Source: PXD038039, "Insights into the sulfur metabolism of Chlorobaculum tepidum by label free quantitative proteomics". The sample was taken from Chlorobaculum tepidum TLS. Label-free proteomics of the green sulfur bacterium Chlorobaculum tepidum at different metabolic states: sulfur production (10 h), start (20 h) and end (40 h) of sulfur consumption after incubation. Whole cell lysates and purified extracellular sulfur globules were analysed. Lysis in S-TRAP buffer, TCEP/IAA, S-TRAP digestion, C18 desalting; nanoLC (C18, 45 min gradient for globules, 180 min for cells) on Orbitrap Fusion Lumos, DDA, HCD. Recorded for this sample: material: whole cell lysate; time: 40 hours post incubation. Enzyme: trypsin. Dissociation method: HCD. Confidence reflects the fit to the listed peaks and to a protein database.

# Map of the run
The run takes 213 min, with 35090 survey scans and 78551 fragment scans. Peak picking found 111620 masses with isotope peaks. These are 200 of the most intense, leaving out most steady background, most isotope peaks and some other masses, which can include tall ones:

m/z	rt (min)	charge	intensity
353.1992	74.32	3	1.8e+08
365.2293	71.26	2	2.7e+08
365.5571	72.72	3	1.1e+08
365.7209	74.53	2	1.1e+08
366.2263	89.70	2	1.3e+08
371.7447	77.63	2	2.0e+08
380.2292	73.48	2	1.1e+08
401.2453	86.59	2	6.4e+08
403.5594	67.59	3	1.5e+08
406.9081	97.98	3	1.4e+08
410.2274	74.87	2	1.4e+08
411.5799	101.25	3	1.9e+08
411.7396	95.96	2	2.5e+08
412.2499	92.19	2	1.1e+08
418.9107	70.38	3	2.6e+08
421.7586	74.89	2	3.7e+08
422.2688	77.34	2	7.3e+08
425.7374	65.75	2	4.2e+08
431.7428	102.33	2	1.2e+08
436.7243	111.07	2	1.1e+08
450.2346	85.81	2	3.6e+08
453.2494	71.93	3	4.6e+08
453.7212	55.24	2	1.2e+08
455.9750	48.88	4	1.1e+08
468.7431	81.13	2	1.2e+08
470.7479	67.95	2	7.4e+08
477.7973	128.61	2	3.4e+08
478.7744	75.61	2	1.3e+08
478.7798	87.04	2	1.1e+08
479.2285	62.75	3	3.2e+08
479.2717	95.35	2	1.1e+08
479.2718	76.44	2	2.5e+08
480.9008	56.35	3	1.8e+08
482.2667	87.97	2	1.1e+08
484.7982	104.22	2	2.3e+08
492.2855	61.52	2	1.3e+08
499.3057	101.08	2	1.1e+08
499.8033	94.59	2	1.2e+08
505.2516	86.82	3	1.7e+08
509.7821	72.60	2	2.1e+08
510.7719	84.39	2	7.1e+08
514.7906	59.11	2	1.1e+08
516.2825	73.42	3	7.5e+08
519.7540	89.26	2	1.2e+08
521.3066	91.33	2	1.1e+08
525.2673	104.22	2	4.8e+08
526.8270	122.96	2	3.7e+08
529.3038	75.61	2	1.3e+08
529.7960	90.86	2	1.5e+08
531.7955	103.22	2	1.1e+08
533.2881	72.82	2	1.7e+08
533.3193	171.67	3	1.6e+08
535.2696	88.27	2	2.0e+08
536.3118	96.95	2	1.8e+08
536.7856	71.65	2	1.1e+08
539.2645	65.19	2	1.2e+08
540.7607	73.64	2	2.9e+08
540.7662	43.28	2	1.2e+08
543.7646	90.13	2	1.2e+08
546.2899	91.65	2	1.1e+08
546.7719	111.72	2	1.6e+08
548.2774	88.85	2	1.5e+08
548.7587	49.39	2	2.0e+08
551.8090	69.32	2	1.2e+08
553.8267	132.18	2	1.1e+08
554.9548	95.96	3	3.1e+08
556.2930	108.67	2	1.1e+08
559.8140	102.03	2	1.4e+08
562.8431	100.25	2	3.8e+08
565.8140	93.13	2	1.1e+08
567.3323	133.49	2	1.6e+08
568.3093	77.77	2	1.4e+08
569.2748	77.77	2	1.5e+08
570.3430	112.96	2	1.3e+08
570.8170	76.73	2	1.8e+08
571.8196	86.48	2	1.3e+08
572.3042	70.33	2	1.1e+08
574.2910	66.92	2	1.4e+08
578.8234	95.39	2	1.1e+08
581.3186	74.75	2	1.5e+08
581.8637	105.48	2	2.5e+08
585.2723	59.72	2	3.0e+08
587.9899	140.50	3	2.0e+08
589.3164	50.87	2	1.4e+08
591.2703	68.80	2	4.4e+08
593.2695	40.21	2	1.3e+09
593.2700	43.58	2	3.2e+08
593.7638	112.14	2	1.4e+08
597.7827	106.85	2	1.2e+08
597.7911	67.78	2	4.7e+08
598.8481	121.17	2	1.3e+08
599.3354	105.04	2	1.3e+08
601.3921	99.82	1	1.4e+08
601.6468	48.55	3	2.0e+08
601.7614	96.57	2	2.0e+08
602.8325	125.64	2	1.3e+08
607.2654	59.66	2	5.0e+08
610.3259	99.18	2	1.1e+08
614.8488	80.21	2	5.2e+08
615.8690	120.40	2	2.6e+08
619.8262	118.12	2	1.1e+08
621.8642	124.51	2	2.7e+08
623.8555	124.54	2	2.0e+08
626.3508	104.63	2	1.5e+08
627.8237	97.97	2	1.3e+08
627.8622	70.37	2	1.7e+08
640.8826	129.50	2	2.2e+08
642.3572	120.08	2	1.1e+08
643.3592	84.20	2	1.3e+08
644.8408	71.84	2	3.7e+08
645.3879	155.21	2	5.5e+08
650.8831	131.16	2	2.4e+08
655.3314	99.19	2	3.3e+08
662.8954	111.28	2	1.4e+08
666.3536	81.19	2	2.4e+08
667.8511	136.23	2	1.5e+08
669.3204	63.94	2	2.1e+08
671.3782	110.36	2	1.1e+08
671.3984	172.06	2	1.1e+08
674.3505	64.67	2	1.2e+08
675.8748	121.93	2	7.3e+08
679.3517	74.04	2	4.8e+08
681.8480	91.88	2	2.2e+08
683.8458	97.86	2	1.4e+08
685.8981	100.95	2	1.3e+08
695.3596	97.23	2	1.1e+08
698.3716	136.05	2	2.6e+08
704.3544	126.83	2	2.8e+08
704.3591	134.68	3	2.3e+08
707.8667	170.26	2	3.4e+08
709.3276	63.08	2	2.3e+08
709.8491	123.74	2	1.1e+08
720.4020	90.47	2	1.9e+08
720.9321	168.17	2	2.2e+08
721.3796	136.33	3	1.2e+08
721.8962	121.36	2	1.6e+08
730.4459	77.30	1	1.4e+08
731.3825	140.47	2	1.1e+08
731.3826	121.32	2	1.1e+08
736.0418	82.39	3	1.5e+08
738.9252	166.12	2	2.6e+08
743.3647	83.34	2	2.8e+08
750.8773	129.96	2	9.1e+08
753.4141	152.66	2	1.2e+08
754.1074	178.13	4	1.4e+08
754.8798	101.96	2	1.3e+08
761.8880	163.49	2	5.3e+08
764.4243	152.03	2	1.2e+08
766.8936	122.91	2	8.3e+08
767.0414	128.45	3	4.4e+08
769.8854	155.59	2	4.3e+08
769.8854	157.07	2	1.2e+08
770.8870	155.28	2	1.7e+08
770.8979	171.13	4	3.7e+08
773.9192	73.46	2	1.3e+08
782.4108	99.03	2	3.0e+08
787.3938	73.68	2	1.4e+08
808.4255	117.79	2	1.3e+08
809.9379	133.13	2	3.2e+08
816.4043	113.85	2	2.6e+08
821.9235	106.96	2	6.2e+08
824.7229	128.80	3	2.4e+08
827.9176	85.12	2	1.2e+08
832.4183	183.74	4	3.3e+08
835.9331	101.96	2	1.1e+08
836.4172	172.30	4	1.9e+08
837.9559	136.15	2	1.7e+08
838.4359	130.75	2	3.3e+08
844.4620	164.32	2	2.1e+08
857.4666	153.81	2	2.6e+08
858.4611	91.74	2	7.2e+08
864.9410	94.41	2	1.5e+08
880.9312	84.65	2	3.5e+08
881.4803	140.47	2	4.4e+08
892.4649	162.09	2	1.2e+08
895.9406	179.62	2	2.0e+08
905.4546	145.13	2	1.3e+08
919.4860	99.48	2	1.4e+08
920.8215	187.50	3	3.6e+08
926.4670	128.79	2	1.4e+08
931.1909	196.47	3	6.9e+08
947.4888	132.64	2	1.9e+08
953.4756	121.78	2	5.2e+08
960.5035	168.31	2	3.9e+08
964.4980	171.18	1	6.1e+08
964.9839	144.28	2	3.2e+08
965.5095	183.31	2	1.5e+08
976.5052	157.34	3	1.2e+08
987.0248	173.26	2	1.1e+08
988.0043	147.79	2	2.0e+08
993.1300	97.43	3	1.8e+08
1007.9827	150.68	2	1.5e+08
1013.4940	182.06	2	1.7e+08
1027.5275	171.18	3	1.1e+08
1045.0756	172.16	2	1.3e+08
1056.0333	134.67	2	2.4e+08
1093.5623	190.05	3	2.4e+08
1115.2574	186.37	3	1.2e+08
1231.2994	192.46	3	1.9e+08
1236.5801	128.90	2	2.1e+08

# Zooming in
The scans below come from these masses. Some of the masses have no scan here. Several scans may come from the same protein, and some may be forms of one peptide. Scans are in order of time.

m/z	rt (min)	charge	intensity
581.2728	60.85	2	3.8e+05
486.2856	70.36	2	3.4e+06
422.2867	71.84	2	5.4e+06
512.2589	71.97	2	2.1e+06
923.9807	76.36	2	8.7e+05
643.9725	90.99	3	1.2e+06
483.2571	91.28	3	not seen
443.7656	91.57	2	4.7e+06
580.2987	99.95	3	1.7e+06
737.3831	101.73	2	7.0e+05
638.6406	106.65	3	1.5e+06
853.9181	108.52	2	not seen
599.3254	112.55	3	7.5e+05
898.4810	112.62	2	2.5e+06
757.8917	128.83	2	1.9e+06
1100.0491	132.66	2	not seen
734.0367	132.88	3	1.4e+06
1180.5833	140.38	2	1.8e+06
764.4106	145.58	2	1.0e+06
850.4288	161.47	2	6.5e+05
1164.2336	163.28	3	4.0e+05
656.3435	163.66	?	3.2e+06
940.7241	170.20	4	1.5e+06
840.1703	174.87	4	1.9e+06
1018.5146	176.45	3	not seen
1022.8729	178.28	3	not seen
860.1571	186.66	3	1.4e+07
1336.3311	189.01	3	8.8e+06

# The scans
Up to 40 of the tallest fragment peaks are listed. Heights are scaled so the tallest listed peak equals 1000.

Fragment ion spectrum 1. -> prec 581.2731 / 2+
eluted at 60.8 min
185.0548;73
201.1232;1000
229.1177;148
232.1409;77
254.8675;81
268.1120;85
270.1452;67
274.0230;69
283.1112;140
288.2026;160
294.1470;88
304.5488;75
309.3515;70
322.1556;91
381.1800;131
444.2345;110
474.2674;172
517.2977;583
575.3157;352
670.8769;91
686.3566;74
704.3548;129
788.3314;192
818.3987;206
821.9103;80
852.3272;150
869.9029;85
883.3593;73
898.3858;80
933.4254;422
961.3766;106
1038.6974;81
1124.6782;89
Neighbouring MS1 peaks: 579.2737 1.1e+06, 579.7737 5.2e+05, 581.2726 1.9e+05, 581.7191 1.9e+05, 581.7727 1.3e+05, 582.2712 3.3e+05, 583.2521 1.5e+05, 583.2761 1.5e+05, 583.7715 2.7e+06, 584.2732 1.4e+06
Marked peaks: 288.2026 is y2 +LR; 474.2674 is y4 +GE; 575.3157 is y5 +T; 704.3548 is y6 +E; 818.3987 is y7 +N; 933.4254 is y8 +D; 229.1177 is b2 +DI; 201.1232 is a2
Ranking:
#1 DIDNETGELR: high, 99%
From: Membrane protein, putative (CT0740, Q8KEE9)

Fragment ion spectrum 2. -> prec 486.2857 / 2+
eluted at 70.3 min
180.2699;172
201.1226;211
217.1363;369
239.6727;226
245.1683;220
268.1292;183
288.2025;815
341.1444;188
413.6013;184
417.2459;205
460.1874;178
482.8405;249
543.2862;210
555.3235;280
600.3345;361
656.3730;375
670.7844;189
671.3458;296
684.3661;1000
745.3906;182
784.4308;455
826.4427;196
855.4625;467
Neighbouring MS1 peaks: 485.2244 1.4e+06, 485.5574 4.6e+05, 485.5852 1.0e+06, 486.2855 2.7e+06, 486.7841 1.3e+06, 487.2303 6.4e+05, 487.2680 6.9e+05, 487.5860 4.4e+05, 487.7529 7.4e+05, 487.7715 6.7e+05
Marked peaks: 288.2025 is y2 +LR; 417.2459 is y3 +E; 555.3235 is b5; 684.3661 is b6 +E; 671.3458 is y5-NH3; 784.4308 is y6-NH3; 855.4625 is y7-NH3; 656.3730 is a6
Ranking:
#1 VALRDELR: fairly high, 85%
#2 another sequence or form: very low, 15%
From: Glucokinase, putative (CT2007, Q8KAZ1)

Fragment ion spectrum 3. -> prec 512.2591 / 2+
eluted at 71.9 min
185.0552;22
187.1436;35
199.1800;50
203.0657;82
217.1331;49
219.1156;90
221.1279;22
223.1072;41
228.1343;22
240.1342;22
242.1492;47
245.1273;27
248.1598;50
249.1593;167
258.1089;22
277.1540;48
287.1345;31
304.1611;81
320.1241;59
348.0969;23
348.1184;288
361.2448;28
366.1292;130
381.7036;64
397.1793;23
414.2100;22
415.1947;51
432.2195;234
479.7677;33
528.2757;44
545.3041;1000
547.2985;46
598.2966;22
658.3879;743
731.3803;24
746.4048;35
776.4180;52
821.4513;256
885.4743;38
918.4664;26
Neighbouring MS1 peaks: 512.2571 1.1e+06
Marked peaks: 304.1611 is y2 +ER; 432.2195 is y3 +Q; 545.3041 is y4 +L; 658.3879 is y5 +I; 821.4513 is y6 +Y; 203.0657 is b2 +DS; 366.1292 is b3 +Y; 287.1345 is y2-NH3; 414.2100 is y3-H2O; 415.1947 is y3-NH3; 528.2757 is y4-NH3; 185.0552 is b2-H2O; 348.1184 is b3-H2O; 242.1492 is internal-LQ; 249.1593 is internal-YI-CO; 258.1089 is internal-QE; 277.1540 is internal-YI
Ranking:
#1 DSYILQER: high, 99%
From: Thiamine biosynthesis protein ThiS (thiS, Q8KEJ0)

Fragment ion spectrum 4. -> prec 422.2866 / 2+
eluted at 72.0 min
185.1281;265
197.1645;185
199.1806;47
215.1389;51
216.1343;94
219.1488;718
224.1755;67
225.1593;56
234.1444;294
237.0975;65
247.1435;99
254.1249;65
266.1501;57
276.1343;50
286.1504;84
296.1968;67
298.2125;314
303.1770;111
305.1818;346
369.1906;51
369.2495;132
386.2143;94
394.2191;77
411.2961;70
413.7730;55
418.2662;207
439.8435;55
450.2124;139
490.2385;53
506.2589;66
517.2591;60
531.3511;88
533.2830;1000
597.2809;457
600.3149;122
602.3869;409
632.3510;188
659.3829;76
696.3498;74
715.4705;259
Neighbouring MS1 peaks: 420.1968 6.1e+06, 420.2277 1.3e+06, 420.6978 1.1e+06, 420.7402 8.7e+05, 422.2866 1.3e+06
Marked peaks: 234.1444 is y2 +SK; 305.1818 is y3 +A; 418.2662 is y4 +I; 531.3511 is y5 +I; 602.3869 is y6 +A; 715.4705 is y7 +L; 216.1343 is y2-H2O; 224.1755 is b2-H2O; 225.1593 is b2-NH3; 296.1968 is b3-NH3; 413.7730 is parent-NH3(2+); 298.2125 is internal-LAI; 369.2495 is internal-AIIA; 411.2961 is internal-LAII
Ranking:
#1 KLAIIASK: high, 99%
From: Peroxiredoxin family protein (CT0861, Q8KE31)

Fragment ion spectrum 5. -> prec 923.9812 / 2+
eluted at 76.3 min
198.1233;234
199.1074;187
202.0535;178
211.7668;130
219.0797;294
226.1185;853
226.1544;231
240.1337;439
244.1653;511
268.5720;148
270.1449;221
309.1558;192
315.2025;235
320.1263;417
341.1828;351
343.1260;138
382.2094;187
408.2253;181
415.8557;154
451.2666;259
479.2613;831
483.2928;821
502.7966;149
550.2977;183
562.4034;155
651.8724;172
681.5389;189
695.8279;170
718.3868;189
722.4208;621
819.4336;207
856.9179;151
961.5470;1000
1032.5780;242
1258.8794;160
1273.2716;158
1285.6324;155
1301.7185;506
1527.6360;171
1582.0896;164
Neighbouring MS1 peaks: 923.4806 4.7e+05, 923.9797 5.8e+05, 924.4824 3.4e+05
Marked peaks: -
Ranking: no peptide assigned
Part of the spectrum fits: AM[+15.9949]TPQPTAAPAAPAAPAAPK, charge 2, m/z 923.48; its peaks: 219.0797 is b2; 244.1653 is y2; 315.2025 is y3; 320.1263 is b3; 483.2928 is y5; 722.4208 is y8; 961.5470 is y11; 1032.5780 is y12; 1301.7185 is y15

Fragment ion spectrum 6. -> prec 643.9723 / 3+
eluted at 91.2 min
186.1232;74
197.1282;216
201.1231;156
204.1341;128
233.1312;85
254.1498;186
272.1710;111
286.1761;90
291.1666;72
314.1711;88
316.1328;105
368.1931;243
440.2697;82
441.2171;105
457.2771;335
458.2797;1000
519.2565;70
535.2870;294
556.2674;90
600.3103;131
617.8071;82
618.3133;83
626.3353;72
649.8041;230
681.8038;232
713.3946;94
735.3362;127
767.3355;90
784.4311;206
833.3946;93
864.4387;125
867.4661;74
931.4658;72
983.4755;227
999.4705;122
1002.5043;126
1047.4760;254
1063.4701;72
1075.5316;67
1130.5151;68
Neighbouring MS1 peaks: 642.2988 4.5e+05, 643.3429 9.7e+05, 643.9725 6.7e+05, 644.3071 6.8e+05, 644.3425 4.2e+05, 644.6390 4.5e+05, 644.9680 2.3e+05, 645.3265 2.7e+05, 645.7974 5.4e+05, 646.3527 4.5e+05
Marked peaks: 291.1666 is y3 +GSK; 535.2870 is y5 +PF; 1047.4760 is y9; 681.8038 is y12(2+) +PAM[+15.9949]; 767.3355 is y14(2+) +GN; 201.1231 is b2 +VT; 983.4755 is y9-CH4SO; 1130.5151 is y10-CH4SO; 649.8041 is y12-CH4SO(2+); 735.3362 is y14-CH4SO(2+)
Ranking:
#1 VTPVGNPAM[+15.9949]PMHM[+15.9949]PFGSK: low, 40%
#2 VTPVGNPAM[+15.9949]PM[+15.9949]HMPFGSK: very low, 30%
#3 VTPVGNPAMPM[+15.9949]HM[+15.9949]PFGSK: very low, 20%
The site of the modification is ambiguous.
From: Peroxiredoxin family protein (CT0861, Q8KE31)

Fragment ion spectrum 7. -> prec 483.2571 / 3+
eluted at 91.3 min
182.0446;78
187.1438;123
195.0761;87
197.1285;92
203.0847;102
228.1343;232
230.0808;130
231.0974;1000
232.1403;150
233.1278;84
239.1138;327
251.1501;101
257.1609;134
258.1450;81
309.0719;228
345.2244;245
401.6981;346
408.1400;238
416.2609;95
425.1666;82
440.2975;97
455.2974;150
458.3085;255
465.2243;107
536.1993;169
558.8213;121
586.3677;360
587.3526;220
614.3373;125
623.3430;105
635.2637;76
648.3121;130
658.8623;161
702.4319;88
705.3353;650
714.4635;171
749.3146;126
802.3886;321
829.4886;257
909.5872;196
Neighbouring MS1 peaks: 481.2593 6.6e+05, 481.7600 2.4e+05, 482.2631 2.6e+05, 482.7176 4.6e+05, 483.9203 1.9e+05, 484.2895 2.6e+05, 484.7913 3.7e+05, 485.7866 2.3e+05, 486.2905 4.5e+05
Marked peaks: 345.2244 is y3 +GLR; 416.2609 is y4 +A; 586.3677 is y6 +GI; 714.4635 is y7 +K; 829.4886 is y8 +D; 558.8213 is y11(2+) +SSI; 623.3430 is y12(2+) +E; 658.8623 is y13(2+) +A; 203.0847 is b2 +MA; 614.3373 is y12-H2O(2+)
Ranking:
#1 MAESSIDKGIAGLR: high, 99%
From: Membrane protein, putative (CT0740, Q8KEE9)

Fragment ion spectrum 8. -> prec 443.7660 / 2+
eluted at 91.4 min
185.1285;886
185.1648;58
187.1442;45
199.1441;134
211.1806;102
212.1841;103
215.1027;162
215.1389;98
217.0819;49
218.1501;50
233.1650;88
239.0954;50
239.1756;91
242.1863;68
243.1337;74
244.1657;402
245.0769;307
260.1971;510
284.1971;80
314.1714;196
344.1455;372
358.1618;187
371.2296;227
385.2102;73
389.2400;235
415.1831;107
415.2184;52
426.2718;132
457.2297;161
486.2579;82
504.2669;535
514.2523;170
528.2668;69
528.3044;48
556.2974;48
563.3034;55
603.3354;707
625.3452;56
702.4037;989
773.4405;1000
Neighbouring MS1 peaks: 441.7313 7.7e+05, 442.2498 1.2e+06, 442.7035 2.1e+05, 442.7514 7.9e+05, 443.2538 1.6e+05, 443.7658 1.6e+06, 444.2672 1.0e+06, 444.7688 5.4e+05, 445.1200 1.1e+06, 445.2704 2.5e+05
Marked peaks: 260.1971 is y2 +LK; 389.2400 is y3 +E; 504.2669 is y4 +D; 603.3354 is y5 +V; 702.4037 is y6 +V; 773.4405 is y7 +A; 185.1285 is b2 +IA; 284.1971 is b3 +V; 242.1863 is y2-H2O; 371.2296 is y3-H2O; 486.2579 is y4-H2O; 199.1441 is internal-VV; 215.1027 is internal-VD; 215.1389 is internal-EL-CO; 217.0819 is internal-DE-CO; 243.1337 is internal-EL; 245.0769 is internal-DE; 314.1714 is internal-VVD; 344.1455 is internal-VDE; 358.1618 is internal-DEL; 385.2102 is internal-AVVD; 457.2297 is internal-VDEL
Ranking:
#1 IAVVDELK: high, 99%
From: Glucokinase, putative (CT2007, Q8KAZ1)

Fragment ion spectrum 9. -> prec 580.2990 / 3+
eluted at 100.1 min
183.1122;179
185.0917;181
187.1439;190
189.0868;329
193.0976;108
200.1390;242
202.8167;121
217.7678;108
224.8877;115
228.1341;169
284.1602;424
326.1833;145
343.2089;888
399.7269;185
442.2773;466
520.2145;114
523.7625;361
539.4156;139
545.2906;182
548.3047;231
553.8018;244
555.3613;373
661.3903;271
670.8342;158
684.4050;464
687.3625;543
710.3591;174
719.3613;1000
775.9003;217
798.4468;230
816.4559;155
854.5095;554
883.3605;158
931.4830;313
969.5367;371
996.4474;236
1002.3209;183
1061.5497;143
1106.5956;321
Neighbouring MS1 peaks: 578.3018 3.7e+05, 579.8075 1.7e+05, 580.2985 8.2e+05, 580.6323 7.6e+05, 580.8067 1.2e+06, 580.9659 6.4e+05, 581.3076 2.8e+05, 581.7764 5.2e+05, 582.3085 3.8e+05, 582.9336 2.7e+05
Marked peaks: 343.2089 is y3 +PAR; 442.2773 is y4 +V; 555.3613 is y5 +I; 684.4050 is y6 +E; 854.5095 is y8 +GL; 969.5367 is y9 +D; 1106.5956 is y10 +H; 553.8018 is y10(2+); 670.8342 is y12(2+) +SM[+15.9949]; 719.3613 is y13(2+) +P; 775.9003 is y14(2+) +L; 189.0868 is b2 +ST; 326.1833 is y3-NH3; 545.2906 is y10-NH3(2+); 687.3625 is y13-CH4SO(2+); 710.3591 is y13-H2O(2+); 284.1602 is b3-H2O; 185.0917 is internal-PS
Ranking:
#1 STLPSM[+15.9949]HDGLEIVPAR: high, 99%
From: Glucokinase, putative (CT2007, Q8KAZ1)

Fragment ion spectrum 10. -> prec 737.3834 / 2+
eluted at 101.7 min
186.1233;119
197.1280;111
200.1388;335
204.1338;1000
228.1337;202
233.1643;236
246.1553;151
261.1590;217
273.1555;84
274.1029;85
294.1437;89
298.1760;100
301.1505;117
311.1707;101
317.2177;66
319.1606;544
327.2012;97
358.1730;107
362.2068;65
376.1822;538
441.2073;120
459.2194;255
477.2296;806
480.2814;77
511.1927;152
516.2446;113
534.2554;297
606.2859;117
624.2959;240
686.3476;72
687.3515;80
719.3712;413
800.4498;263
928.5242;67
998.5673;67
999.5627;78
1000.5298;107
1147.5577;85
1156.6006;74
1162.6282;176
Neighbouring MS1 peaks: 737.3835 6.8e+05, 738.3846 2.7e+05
Marked peaks: 800.4498 is y7; 1000.5298 is y9 +AE; 1147.5577 is y10 +M[+15.9949]; 228.1337 is b2 +NI; 327.2012 is b3 +V; 200.1388 is a2
Ranking:
#1 NIVM[+15.9949]AEPDITNIK: fairly high, 90%
From: Cation efflux family protein (CT1964, Q8KB34)

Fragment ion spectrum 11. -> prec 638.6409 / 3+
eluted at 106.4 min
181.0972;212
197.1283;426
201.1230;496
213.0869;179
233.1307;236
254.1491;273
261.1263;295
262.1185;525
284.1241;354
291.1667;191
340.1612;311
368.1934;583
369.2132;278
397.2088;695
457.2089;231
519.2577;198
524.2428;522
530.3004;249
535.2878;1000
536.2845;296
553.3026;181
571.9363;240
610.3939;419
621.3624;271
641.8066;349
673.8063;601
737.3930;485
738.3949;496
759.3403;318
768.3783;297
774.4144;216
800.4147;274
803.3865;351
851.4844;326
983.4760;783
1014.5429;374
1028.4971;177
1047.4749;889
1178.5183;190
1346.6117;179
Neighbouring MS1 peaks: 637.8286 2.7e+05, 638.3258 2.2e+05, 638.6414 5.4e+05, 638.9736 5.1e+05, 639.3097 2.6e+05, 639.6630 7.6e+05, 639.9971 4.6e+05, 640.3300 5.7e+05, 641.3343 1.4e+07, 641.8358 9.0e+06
Marked peaks: 291.1667 is y3 +GSK; 535.2878 is y5 +PF; 803.3865 is y7 +HM; 1047.4749 is y9 +PM[+15.9949]; 524.2428 is y9(2+); 1178.5183 is y10 +M; 1346.6117 is y12 +PA; 673.8063 is y12(2+); 759.3403 is y14(2+) +GN; 571.9363 is y16(3+) +PV; 201.1230 is b2 +VT; 983.4760 is y9-CH4SO; 641.8066 is y12-CH4SO(2+); 254.1491 is internal-PVG; 340.1612 is internal-GNPA; 368.1934 is internal-PVGN; 536.2845 is internal-PVGNPA
Ranking:
#1 VTPVGNPAMPM[+15.9949]HMPFGSK: fairly high, 85%
#2 another sequence or form: very low, 15%
From: Peroxiredoxin family protein (CT0861, Q8KE31)

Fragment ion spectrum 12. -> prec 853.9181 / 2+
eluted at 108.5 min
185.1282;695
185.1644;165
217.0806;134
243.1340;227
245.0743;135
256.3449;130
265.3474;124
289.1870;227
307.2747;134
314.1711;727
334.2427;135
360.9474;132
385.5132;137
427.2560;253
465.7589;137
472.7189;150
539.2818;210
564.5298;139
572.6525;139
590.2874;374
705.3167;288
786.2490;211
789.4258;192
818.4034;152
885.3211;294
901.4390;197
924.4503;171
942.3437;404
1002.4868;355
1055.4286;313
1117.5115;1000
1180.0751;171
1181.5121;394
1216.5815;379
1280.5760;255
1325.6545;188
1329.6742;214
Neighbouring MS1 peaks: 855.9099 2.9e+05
Marked peaks: 590.2874 is y5; 705.3167 is y6 +D; 818.4034 is y7 +I; 1181.5121 is y10 +DTM[+15.9949]; 1280.5760 is y11 +V; 185.1282 is b2 +AI; 314.1711 is b3 +E; 427.2560 is b4 +L; 901.4390 is y8-CH4SO; 1002.4868 is y9-CH4SO; 1117.5115 is y10-CH4SO; 1216.5815 is y11-CH4SO
Ranking:
#1 AIELVDTM[+15.9949]IDNATER: high, 99%
From: Membrane protein, putative (CT0740, Q8KEE9)

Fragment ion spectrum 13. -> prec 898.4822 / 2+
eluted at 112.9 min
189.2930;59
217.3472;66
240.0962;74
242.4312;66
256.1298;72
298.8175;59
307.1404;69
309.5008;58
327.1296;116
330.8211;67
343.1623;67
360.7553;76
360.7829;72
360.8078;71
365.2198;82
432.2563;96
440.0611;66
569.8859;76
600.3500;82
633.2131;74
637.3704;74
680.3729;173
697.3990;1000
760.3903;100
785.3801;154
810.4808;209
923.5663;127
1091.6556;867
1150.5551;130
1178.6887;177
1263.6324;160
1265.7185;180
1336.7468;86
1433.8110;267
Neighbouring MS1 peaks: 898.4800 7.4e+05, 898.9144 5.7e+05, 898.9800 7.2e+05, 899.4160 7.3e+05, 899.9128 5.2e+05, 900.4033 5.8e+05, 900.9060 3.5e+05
Marked peaks: 432.2563 is y4; 600.3500 is y6 +PA; 697.3990 is y7 +P; 810.4808 is y8 +L; 923.5663 is y9 +L; 1091.6556 is y11 +PA; 1178.6887 is y12 +S; 1265.7185 is y13 +S; 1336.7468 is y14 +A; 1433.8110 is y15 +P; 680.3729 is y7-NH3; 256.1298 is internal-SPA; 343.1623 is internal-SPAS; 365.2198 is internal-PPAV
Ranking:
#1 SSTSPASSPALLPPAVTGR: high, 99%
From: Membrane protein, putative (CT0740, Q8KEE9)

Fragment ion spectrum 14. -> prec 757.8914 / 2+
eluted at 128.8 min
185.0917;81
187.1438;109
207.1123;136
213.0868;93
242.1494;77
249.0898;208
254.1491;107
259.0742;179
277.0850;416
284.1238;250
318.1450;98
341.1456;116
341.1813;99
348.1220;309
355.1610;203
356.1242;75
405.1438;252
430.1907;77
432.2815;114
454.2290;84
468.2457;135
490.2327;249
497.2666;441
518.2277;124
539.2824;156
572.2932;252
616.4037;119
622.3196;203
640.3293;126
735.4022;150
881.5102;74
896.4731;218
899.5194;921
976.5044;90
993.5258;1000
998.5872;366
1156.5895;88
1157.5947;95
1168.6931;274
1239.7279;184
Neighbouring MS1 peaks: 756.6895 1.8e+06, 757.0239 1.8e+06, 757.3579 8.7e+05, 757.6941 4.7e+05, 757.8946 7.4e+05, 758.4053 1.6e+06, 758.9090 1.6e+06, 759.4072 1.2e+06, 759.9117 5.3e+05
Marked peaks: 572.2932 is y5; 896.4731 is y8 +PNL; 993.5258 is y9 +P; 497.2666 is y9(2+); 1156.5895 is y10 +Y; 622.3196 is y11(2+) +S; 976.5044 is y9-NH3; 254.1491 is b3-H2O; 341.1813 is b4-H2O; 1157.5947 is y10 M+1
Ranking:
#1 GTLSYPPNLPGWGR: fairly high, 90%
From: Glucokinase, putative (CT2007, Q8KAZ1)
Looks chimeric with: M[+15.9949]EAGIVPADALATIK, charge 2, m/z 758.41; its peaks: 277.0850 is b2; 348.1220 is b3; 405.1438 is b4; 432.2815 is y4; 518.2277 is b5; 616.4037 is y6; 899.5194 is y9; 998.5872 is y10; 1168.6931 is y12; 1239.7279 is y13

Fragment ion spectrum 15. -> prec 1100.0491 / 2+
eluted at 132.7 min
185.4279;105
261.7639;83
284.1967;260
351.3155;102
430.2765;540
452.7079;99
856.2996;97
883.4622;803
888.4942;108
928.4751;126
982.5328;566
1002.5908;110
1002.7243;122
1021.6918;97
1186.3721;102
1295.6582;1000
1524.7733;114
Marked peaks: 430.2765 is y4; 883.4622 is y9; 982.5328 is y10 +V; 1295.6582 is y13 +PTD; 1524.7733 is y15 +TQ; 284.1967 is b3 +GIL
Ranking:
#1 GILFEDTQPTDVPSGPDGVVR: fairly high, 90%
From: Glucokinase, putative (CT2007, Q8KAZ1)

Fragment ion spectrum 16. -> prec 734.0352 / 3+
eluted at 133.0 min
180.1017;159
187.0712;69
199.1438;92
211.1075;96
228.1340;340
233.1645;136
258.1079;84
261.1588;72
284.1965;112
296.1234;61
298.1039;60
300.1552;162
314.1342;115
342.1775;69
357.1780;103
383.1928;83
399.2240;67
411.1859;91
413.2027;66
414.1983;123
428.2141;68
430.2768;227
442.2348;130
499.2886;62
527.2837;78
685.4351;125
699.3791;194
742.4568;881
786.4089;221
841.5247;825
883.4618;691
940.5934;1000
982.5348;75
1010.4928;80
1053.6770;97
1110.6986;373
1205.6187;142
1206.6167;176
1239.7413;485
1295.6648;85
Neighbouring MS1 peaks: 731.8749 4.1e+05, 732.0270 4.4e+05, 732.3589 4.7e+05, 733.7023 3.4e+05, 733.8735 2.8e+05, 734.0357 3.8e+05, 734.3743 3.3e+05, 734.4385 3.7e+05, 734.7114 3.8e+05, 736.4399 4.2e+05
Marked peaks: 430.2768 is y4; 699.3791 is y7 +GPD; 786.4089 is y8 +S; 883.4618 is y9 +P; 442.2348 is y9(2+); 982.5348 is y10 +V; 1295.6648 is y13 +PTD; 284.1965 is b3 +GIL; 296.1234 is internal-PTD-H2O; 314.1342 is internal-PTD; 413.2027 is internal-PTDV; 428.2141 is internal-TQPT
Ranking:
#1 GILFEDTQPTDVPSGPDGVVR at M+1: fairly high, 90%
From: Glucokinase, putative (CT2007, Q8KAZ1)

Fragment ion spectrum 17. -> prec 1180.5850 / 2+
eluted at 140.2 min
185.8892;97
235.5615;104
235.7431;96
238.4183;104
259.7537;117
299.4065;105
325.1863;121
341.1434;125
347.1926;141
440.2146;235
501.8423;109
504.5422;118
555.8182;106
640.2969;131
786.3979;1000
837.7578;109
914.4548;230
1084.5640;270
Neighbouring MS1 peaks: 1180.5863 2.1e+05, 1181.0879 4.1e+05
Marked peaks: 347.1926 is y3 +AEK; 786.3979 is y8; 914.4548 is y10 +GA; 1084.5640 is y12 +GL; 325.1863 is internal-PGAV; 440.2146 is internal-PGAVD
Ranking:
#1 ATETLDAGEFAGIGLGAPGAVDAEK: low, 60%
#2 another sequence or form: low, 40%
From: Glucokinase, putative (CT2007, Q8KAZ1), if the peptide is right

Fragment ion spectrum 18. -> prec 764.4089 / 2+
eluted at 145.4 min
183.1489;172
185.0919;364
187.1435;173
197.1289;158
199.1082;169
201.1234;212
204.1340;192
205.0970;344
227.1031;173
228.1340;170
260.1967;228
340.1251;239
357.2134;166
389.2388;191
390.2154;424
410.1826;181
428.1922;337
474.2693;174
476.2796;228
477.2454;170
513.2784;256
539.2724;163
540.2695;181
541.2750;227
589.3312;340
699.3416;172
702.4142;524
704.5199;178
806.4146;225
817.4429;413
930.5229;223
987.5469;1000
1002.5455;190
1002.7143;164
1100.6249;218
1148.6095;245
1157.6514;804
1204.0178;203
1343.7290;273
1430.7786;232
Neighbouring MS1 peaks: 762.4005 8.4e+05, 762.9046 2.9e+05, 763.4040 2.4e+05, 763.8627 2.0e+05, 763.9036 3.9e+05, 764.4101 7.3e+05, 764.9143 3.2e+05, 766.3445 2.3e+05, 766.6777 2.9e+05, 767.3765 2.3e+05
Marked peaks: 260.1967 is y2 +IK; 589.3312 is y6; 702.4142 is y7 +L; 817.4429 is y8 +D; 930.5229 is y9 +I; 987.5469 is y10 +G; 1100.6249 is y11 +L; 1157.6514 is y12 +G; 1343.7290 is y13 +W; 185.0919 is b2 +PS; 428.1922 is b4 +WG; 541.2750 is b5 +L; 357.2134 is y3-NH3; 410.1826 is b4-H2O; 513.2784 is a5; 228.1340 is internal-NI
Ranking:
#1 PSWGLGIDLGGTNIK: high, 99%
From: Glucokinase, putative (CT2007, Q8KAZ1)

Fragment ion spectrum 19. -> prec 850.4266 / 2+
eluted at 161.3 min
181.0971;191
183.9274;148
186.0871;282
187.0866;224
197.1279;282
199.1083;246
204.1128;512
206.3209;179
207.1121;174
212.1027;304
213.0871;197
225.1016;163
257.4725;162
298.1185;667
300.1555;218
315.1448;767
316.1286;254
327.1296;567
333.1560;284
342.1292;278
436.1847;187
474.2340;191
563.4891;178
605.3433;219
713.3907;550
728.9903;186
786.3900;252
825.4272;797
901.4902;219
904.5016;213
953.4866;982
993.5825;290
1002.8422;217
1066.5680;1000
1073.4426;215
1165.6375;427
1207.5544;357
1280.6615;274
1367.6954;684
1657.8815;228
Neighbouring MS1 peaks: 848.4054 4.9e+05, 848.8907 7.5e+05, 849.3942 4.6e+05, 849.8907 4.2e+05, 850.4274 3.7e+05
Marked peaks: 605.3433 is y5; 825.4272 is y7 +GY; 953.4866 is y8 +Q; 1066.5680 is y9 +I; 1165.6375 is y10 +V; 1280.6615 is y11 +D; 1367.6954 is y12 +S; 186.0871 is b2 +NA; 333.1560 is b3 +F; 315.1448 is b3-H2O; 316.1286 is b3-NH3; 436.1847 is internal-QGYS
Ranking:
#1 NAFSDVIQGYSIMVR: high, 99%
From: Membrane protein, putative (CT0740, Q8KEE9)

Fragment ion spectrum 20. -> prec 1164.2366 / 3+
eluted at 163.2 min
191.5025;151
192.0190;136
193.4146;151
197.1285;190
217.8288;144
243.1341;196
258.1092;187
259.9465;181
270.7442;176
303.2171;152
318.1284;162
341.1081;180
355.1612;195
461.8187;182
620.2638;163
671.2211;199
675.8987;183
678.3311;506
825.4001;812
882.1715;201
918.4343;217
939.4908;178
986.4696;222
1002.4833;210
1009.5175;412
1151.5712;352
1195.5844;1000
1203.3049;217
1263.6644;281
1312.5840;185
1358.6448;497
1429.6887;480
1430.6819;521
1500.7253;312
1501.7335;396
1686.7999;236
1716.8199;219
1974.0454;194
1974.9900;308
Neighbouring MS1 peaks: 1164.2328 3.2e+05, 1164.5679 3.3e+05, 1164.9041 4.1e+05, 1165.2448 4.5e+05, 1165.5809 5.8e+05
Marked peaks: 678.3311 is y7; 825.4001 is y8 +F; 1009.5175 is y10 +AI; 1195.5844 is y12 +GE; 1358.6448 is y13 +Y; 1429.6887 is y14 +A; 1500.7253 is y15 +A; 243.1341 is b2 +LE; 1263.6644 is b12; 197.1285 is internal-PV; 258.1092 is internal-GEA; 1430.6819 is y14 M+1; 1501.7335 is y15 M+1
Ranking:
#1 LEEAHSLSSPVIIENDANAAAYGEAIFGGGNAFR: fairly high, 90%
From: Glucokinase, putative (CT2007, Q8KAZ1)

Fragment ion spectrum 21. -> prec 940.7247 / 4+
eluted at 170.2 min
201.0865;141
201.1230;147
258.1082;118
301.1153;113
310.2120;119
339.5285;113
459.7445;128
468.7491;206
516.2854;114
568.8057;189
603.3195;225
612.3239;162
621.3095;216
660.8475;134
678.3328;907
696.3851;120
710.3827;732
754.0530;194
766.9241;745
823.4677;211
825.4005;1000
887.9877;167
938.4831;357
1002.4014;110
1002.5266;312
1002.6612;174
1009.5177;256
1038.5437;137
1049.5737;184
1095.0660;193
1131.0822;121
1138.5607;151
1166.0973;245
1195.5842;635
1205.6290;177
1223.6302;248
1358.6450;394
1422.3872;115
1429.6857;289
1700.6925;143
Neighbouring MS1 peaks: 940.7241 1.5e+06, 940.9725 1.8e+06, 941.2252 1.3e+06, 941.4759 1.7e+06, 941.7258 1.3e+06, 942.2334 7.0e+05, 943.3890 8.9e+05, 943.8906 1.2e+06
Against scan 20, the neutral mass is about 269.18 Da heavier. Shared peaks include scan 20's y7, y8, y10, y12, y13 and y14.
Marked peaks: 621.3095 is y6; 678.3328 is y7 +G; 825.4005 is y8 +F; 938.4831 is y9 +I; 1009.5177 is y10 +A; 1138.5607 is y11 +E; 1195.5842 is y12 +G; 1358.6450 is y13 +Y; 1429.6857 is y14 +A; 468.7491 is b8(2+); 1049.5737 is b9 +L; 568.8057 is b10(2+) +S; 1223.6302 is b11 +S; 612.3239 is b11(2+); 660.8475 is b12(2+) +P; 710.3827 is b13(2+) +V; 766.9241 is b14(2+) +I; 823.4677 is b15(2+) +I; 887.9877 is b16(2+) +E; 1002.5266 is b18(2+) +ND; 1095.0660 is b20(2+) +AN; 754.0530 is b21(3+) +A; 1166.0973 is b22(2+) +A; 459.7445 is b8-H2O(2+); 516.2854 is b9-H2O(2+); 1205.6290 is b11-H2O; 603.3195 is b11-H2O(2+); 201.0865 is internal-EA; 201.1230 is internal-SL; 258.1082 is internal-GEA; 301.1153 is internal-NDA; 310.2120 is internal-PVI
Ranking:
#1 LRLEEAHSLSSPVIIENDANAAAYGEAIFGGGNAFR: high, 99%
From: Glucokinase, putative (CT2007, Q8KAZ1)

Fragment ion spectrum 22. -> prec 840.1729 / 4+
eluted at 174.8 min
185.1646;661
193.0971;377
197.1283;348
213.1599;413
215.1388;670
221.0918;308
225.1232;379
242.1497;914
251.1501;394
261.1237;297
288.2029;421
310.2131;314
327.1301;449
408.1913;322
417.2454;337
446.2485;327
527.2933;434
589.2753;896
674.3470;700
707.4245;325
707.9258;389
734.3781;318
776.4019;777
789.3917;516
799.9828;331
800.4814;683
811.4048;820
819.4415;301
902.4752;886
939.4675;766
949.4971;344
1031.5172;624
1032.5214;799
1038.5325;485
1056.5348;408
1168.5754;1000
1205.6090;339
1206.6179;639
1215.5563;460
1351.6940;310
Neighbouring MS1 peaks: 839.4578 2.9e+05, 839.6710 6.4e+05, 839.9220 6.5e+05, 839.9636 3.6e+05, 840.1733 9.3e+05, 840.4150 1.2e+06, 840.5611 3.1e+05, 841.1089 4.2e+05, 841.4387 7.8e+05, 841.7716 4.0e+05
Marked peaks: 589.2753 is y5; 789.3917 is y7 +SL; 902.4752 is y8 +L; 1031.5172 is y9 +E; 1168.5754 is y10 +H; 242.1497 is b2 +IQ; 225.1232 is b2-NH3; 1032.5214 is y9 M+1
Ranking:
#1 IQFSQDYSHLVLTLEDGQIHELSLPAMDR at M+2: low, 60%
#2 another sequence or form: low, 40%
From: Membrane protein, putative (CT0740, Q8KEE9), if the peptide is right

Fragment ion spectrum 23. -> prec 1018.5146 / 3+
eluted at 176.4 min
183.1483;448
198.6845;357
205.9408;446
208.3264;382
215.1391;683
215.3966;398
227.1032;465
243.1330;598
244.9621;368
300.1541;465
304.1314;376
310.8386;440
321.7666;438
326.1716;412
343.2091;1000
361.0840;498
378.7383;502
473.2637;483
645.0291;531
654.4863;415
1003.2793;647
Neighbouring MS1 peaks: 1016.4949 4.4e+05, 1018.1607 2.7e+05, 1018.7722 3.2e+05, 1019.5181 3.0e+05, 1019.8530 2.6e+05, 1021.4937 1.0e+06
Marked peaks: -
Ranking: no peptide assigned

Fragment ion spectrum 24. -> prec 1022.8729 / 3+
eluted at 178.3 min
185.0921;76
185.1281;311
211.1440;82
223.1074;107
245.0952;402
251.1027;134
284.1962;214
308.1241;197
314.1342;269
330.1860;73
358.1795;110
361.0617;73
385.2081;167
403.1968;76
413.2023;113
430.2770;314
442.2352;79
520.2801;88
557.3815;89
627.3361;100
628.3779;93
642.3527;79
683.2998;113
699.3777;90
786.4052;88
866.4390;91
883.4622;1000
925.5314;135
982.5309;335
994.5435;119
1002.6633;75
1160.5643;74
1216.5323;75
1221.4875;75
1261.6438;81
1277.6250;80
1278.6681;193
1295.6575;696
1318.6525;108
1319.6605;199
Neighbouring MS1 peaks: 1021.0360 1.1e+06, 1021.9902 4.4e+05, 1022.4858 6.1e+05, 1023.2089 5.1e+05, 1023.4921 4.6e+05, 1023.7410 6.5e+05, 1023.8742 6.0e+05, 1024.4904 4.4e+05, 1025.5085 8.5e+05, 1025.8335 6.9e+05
Against scan 15, the neutral mass is about 867.51 Da heavier. The peaks in common include scan 15's y4, y9, y10 and y13.
Marked peaks: 430.2770 is y4; 642.3527 is y6 +PD; 699.3777 is y7 +G; 786.4052 is y8 +S; 883.4622 is y9 +P; 442.2352 is y9(2+); 982.5309 is y10 +V; 1295.6575 is y13 +PTD; 185.1281 is b2 +IA; 284.1962 is b3 +V; 627.3361 is b6 +VDE; 925.5314 is b9 +LKG; 1261.6438 is b24(2+); 866.4390 is y9-NH3; 185.0921 is internal-PS; 314.1342 is internal-PTD; 385.2081 is internal-AVVD; 413.2023 is internal-PTDV
Ranking:
#1 IAVVDELKGILFEDTQPTDVPSGPDGVVR: fairly high, 90%
From: Glucokinase, putative (CT2007, Q8KAZ1)

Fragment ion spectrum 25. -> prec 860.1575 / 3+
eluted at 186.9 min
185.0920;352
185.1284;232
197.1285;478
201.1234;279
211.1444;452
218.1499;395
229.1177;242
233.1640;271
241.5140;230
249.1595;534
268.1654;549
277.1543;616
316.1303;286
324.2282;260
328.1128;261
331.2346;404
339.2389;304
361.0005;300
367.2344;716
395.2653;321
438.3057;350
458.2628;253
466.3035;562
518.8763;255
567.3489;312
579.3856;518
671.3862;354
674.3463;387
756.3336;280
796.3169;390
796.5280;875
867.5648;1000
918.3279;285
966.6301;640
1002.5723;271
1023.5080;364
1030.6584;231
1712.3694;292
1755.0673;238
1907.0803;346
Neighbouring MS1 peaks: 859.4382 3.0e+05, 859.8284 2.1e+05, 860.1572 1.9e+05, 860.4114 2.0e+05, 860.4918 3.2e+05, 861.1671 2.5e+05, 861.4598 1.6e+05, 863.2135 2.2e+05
Marked peaks: -
Ranking: no reliable match

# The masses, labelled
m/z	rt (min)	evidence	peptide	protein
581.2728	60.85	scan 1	DIDNETGELR	Membrane protein, putative (Q8KEE9)
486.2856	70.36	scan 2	VALRDELR	Glucokinase, putative (Q8KAZ1)
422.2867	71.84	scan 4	KLAIIASK	Peroxiredoxin family protein (Q8KE31)
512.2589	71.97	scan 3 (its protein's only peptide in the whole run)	DSYILQER	thiS (rests on one peptide)
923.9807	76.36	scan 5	not assigned	-
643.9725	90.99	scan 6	VTPVGNPAM[+15.9949]PMHM[+15.9949]PFGSK (site uncertain)	Peroxiredoxin family protein (Q8KE31)
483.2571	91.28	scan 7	MAESSIDKGIAGLR	Membrane protein, putative (Q8KEE9)
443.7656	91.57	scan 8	IAVVDELK	Glucokinase, putative (Q8KAZ1)
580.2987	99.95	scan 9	STLPSM[+15.9949]HDGLEIVPAR	Glucokinase, putative (Q8KAZ1)
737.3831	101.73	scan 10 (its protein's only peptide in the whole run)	NIVM[+15.9949]AEPDITNIK	Cation efflux family protein (Q8KB34) (rests on one peptide)
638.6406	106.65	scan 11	VTPVGNPAMPM[+15.9949]HMPFGSK	Peroxiredoxin family protein (Q8KE31)
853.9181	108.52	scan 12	AIELVDTM[+15.9949]IDNATER	Membrane protein, putative (Q8KEE9)
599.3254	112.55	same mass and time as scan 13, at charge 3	SSTSPASSPALLPPAVTGR	Membrane protein, putative (Q8KEE9)
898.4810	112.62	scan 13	SSTSPASSPALLPPAVTGR	Membrane protein, putative (Q8KEE9)
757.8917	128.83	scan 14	GTLSYPPNLPGWGR	Glucokinase, putative (Q8KAZ1)
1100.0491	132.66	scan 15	GILFEDTQPTDVPSGPDGVVR	Glucokinase, putative (Q8KAZ1)
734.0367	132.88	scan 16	GILFEDTQPTDVPSGPDGVVR at M+1	Glucokinase, putative (Q8KAZ1)
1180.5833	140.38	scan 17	ATETLDAGEFAGIGLGAPGAVDAEK (uncertain)	Glucokinase, putative (Q8KAZ1), if the peptide is right
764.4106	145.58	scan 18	PSWGLGIDLGGTNIK	Glucokinase, putative (Q8KAZ1)
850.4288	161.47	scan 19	NAFSDVIQGYSIMVR	Membrane protein, putative (Q8KEE9)
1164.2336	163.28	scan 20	LEEAHSLSSPVIIENDANAAAYGEAIFGGGNAFR	Glucokinase, putative (Q8KAZ1)
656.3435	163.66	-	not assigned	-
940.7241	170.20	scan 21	LRLEEAHSLSSPVIIENDANAAAYGEAIFGGGNAFR	Glucokinase, putative (Q8KAZ1)
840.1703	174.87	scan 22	IQFSQDYSHLVLTLEDGQIHELSLPAMDR at M+2 (uncertain)	Membrane protein, putative (Q8KEE9), if the peptide is right
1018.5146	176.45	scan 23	not assigned	-
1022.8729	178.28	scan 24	IAVVDELKGILFEDTQPTDVPSGPDGVVR	Glucokinase, putative (Q8KAZ1)
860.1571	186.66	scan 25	not assigned	-
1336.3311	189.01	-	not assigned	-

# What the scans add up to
- Scans 1, 7, 12, 13 and 19: 5 peptides of Membrane protein, putative (CT0740, Q8KEE9). These scans cover residues 158-182, 286-299 and 309-342 of its 452 residues. Scan 22 may belong here too.
- Scans 2, 8, 9, 14, 15, 16, 18, 20, 21 and 24: 9 peptides of Glucokinase, putative (CT2007, Q8KAZ1). These scans cover residues 2-45, 83-140 and 296-311 of its 336 residues. Scan 17 may belong here too.
- Scans 4, 6 and 11: 2 peptides of Peroxiredoxin family protein (CT0861, Q8KE31). These scans cover residues 6-13 and 56-73 of its 169 residues.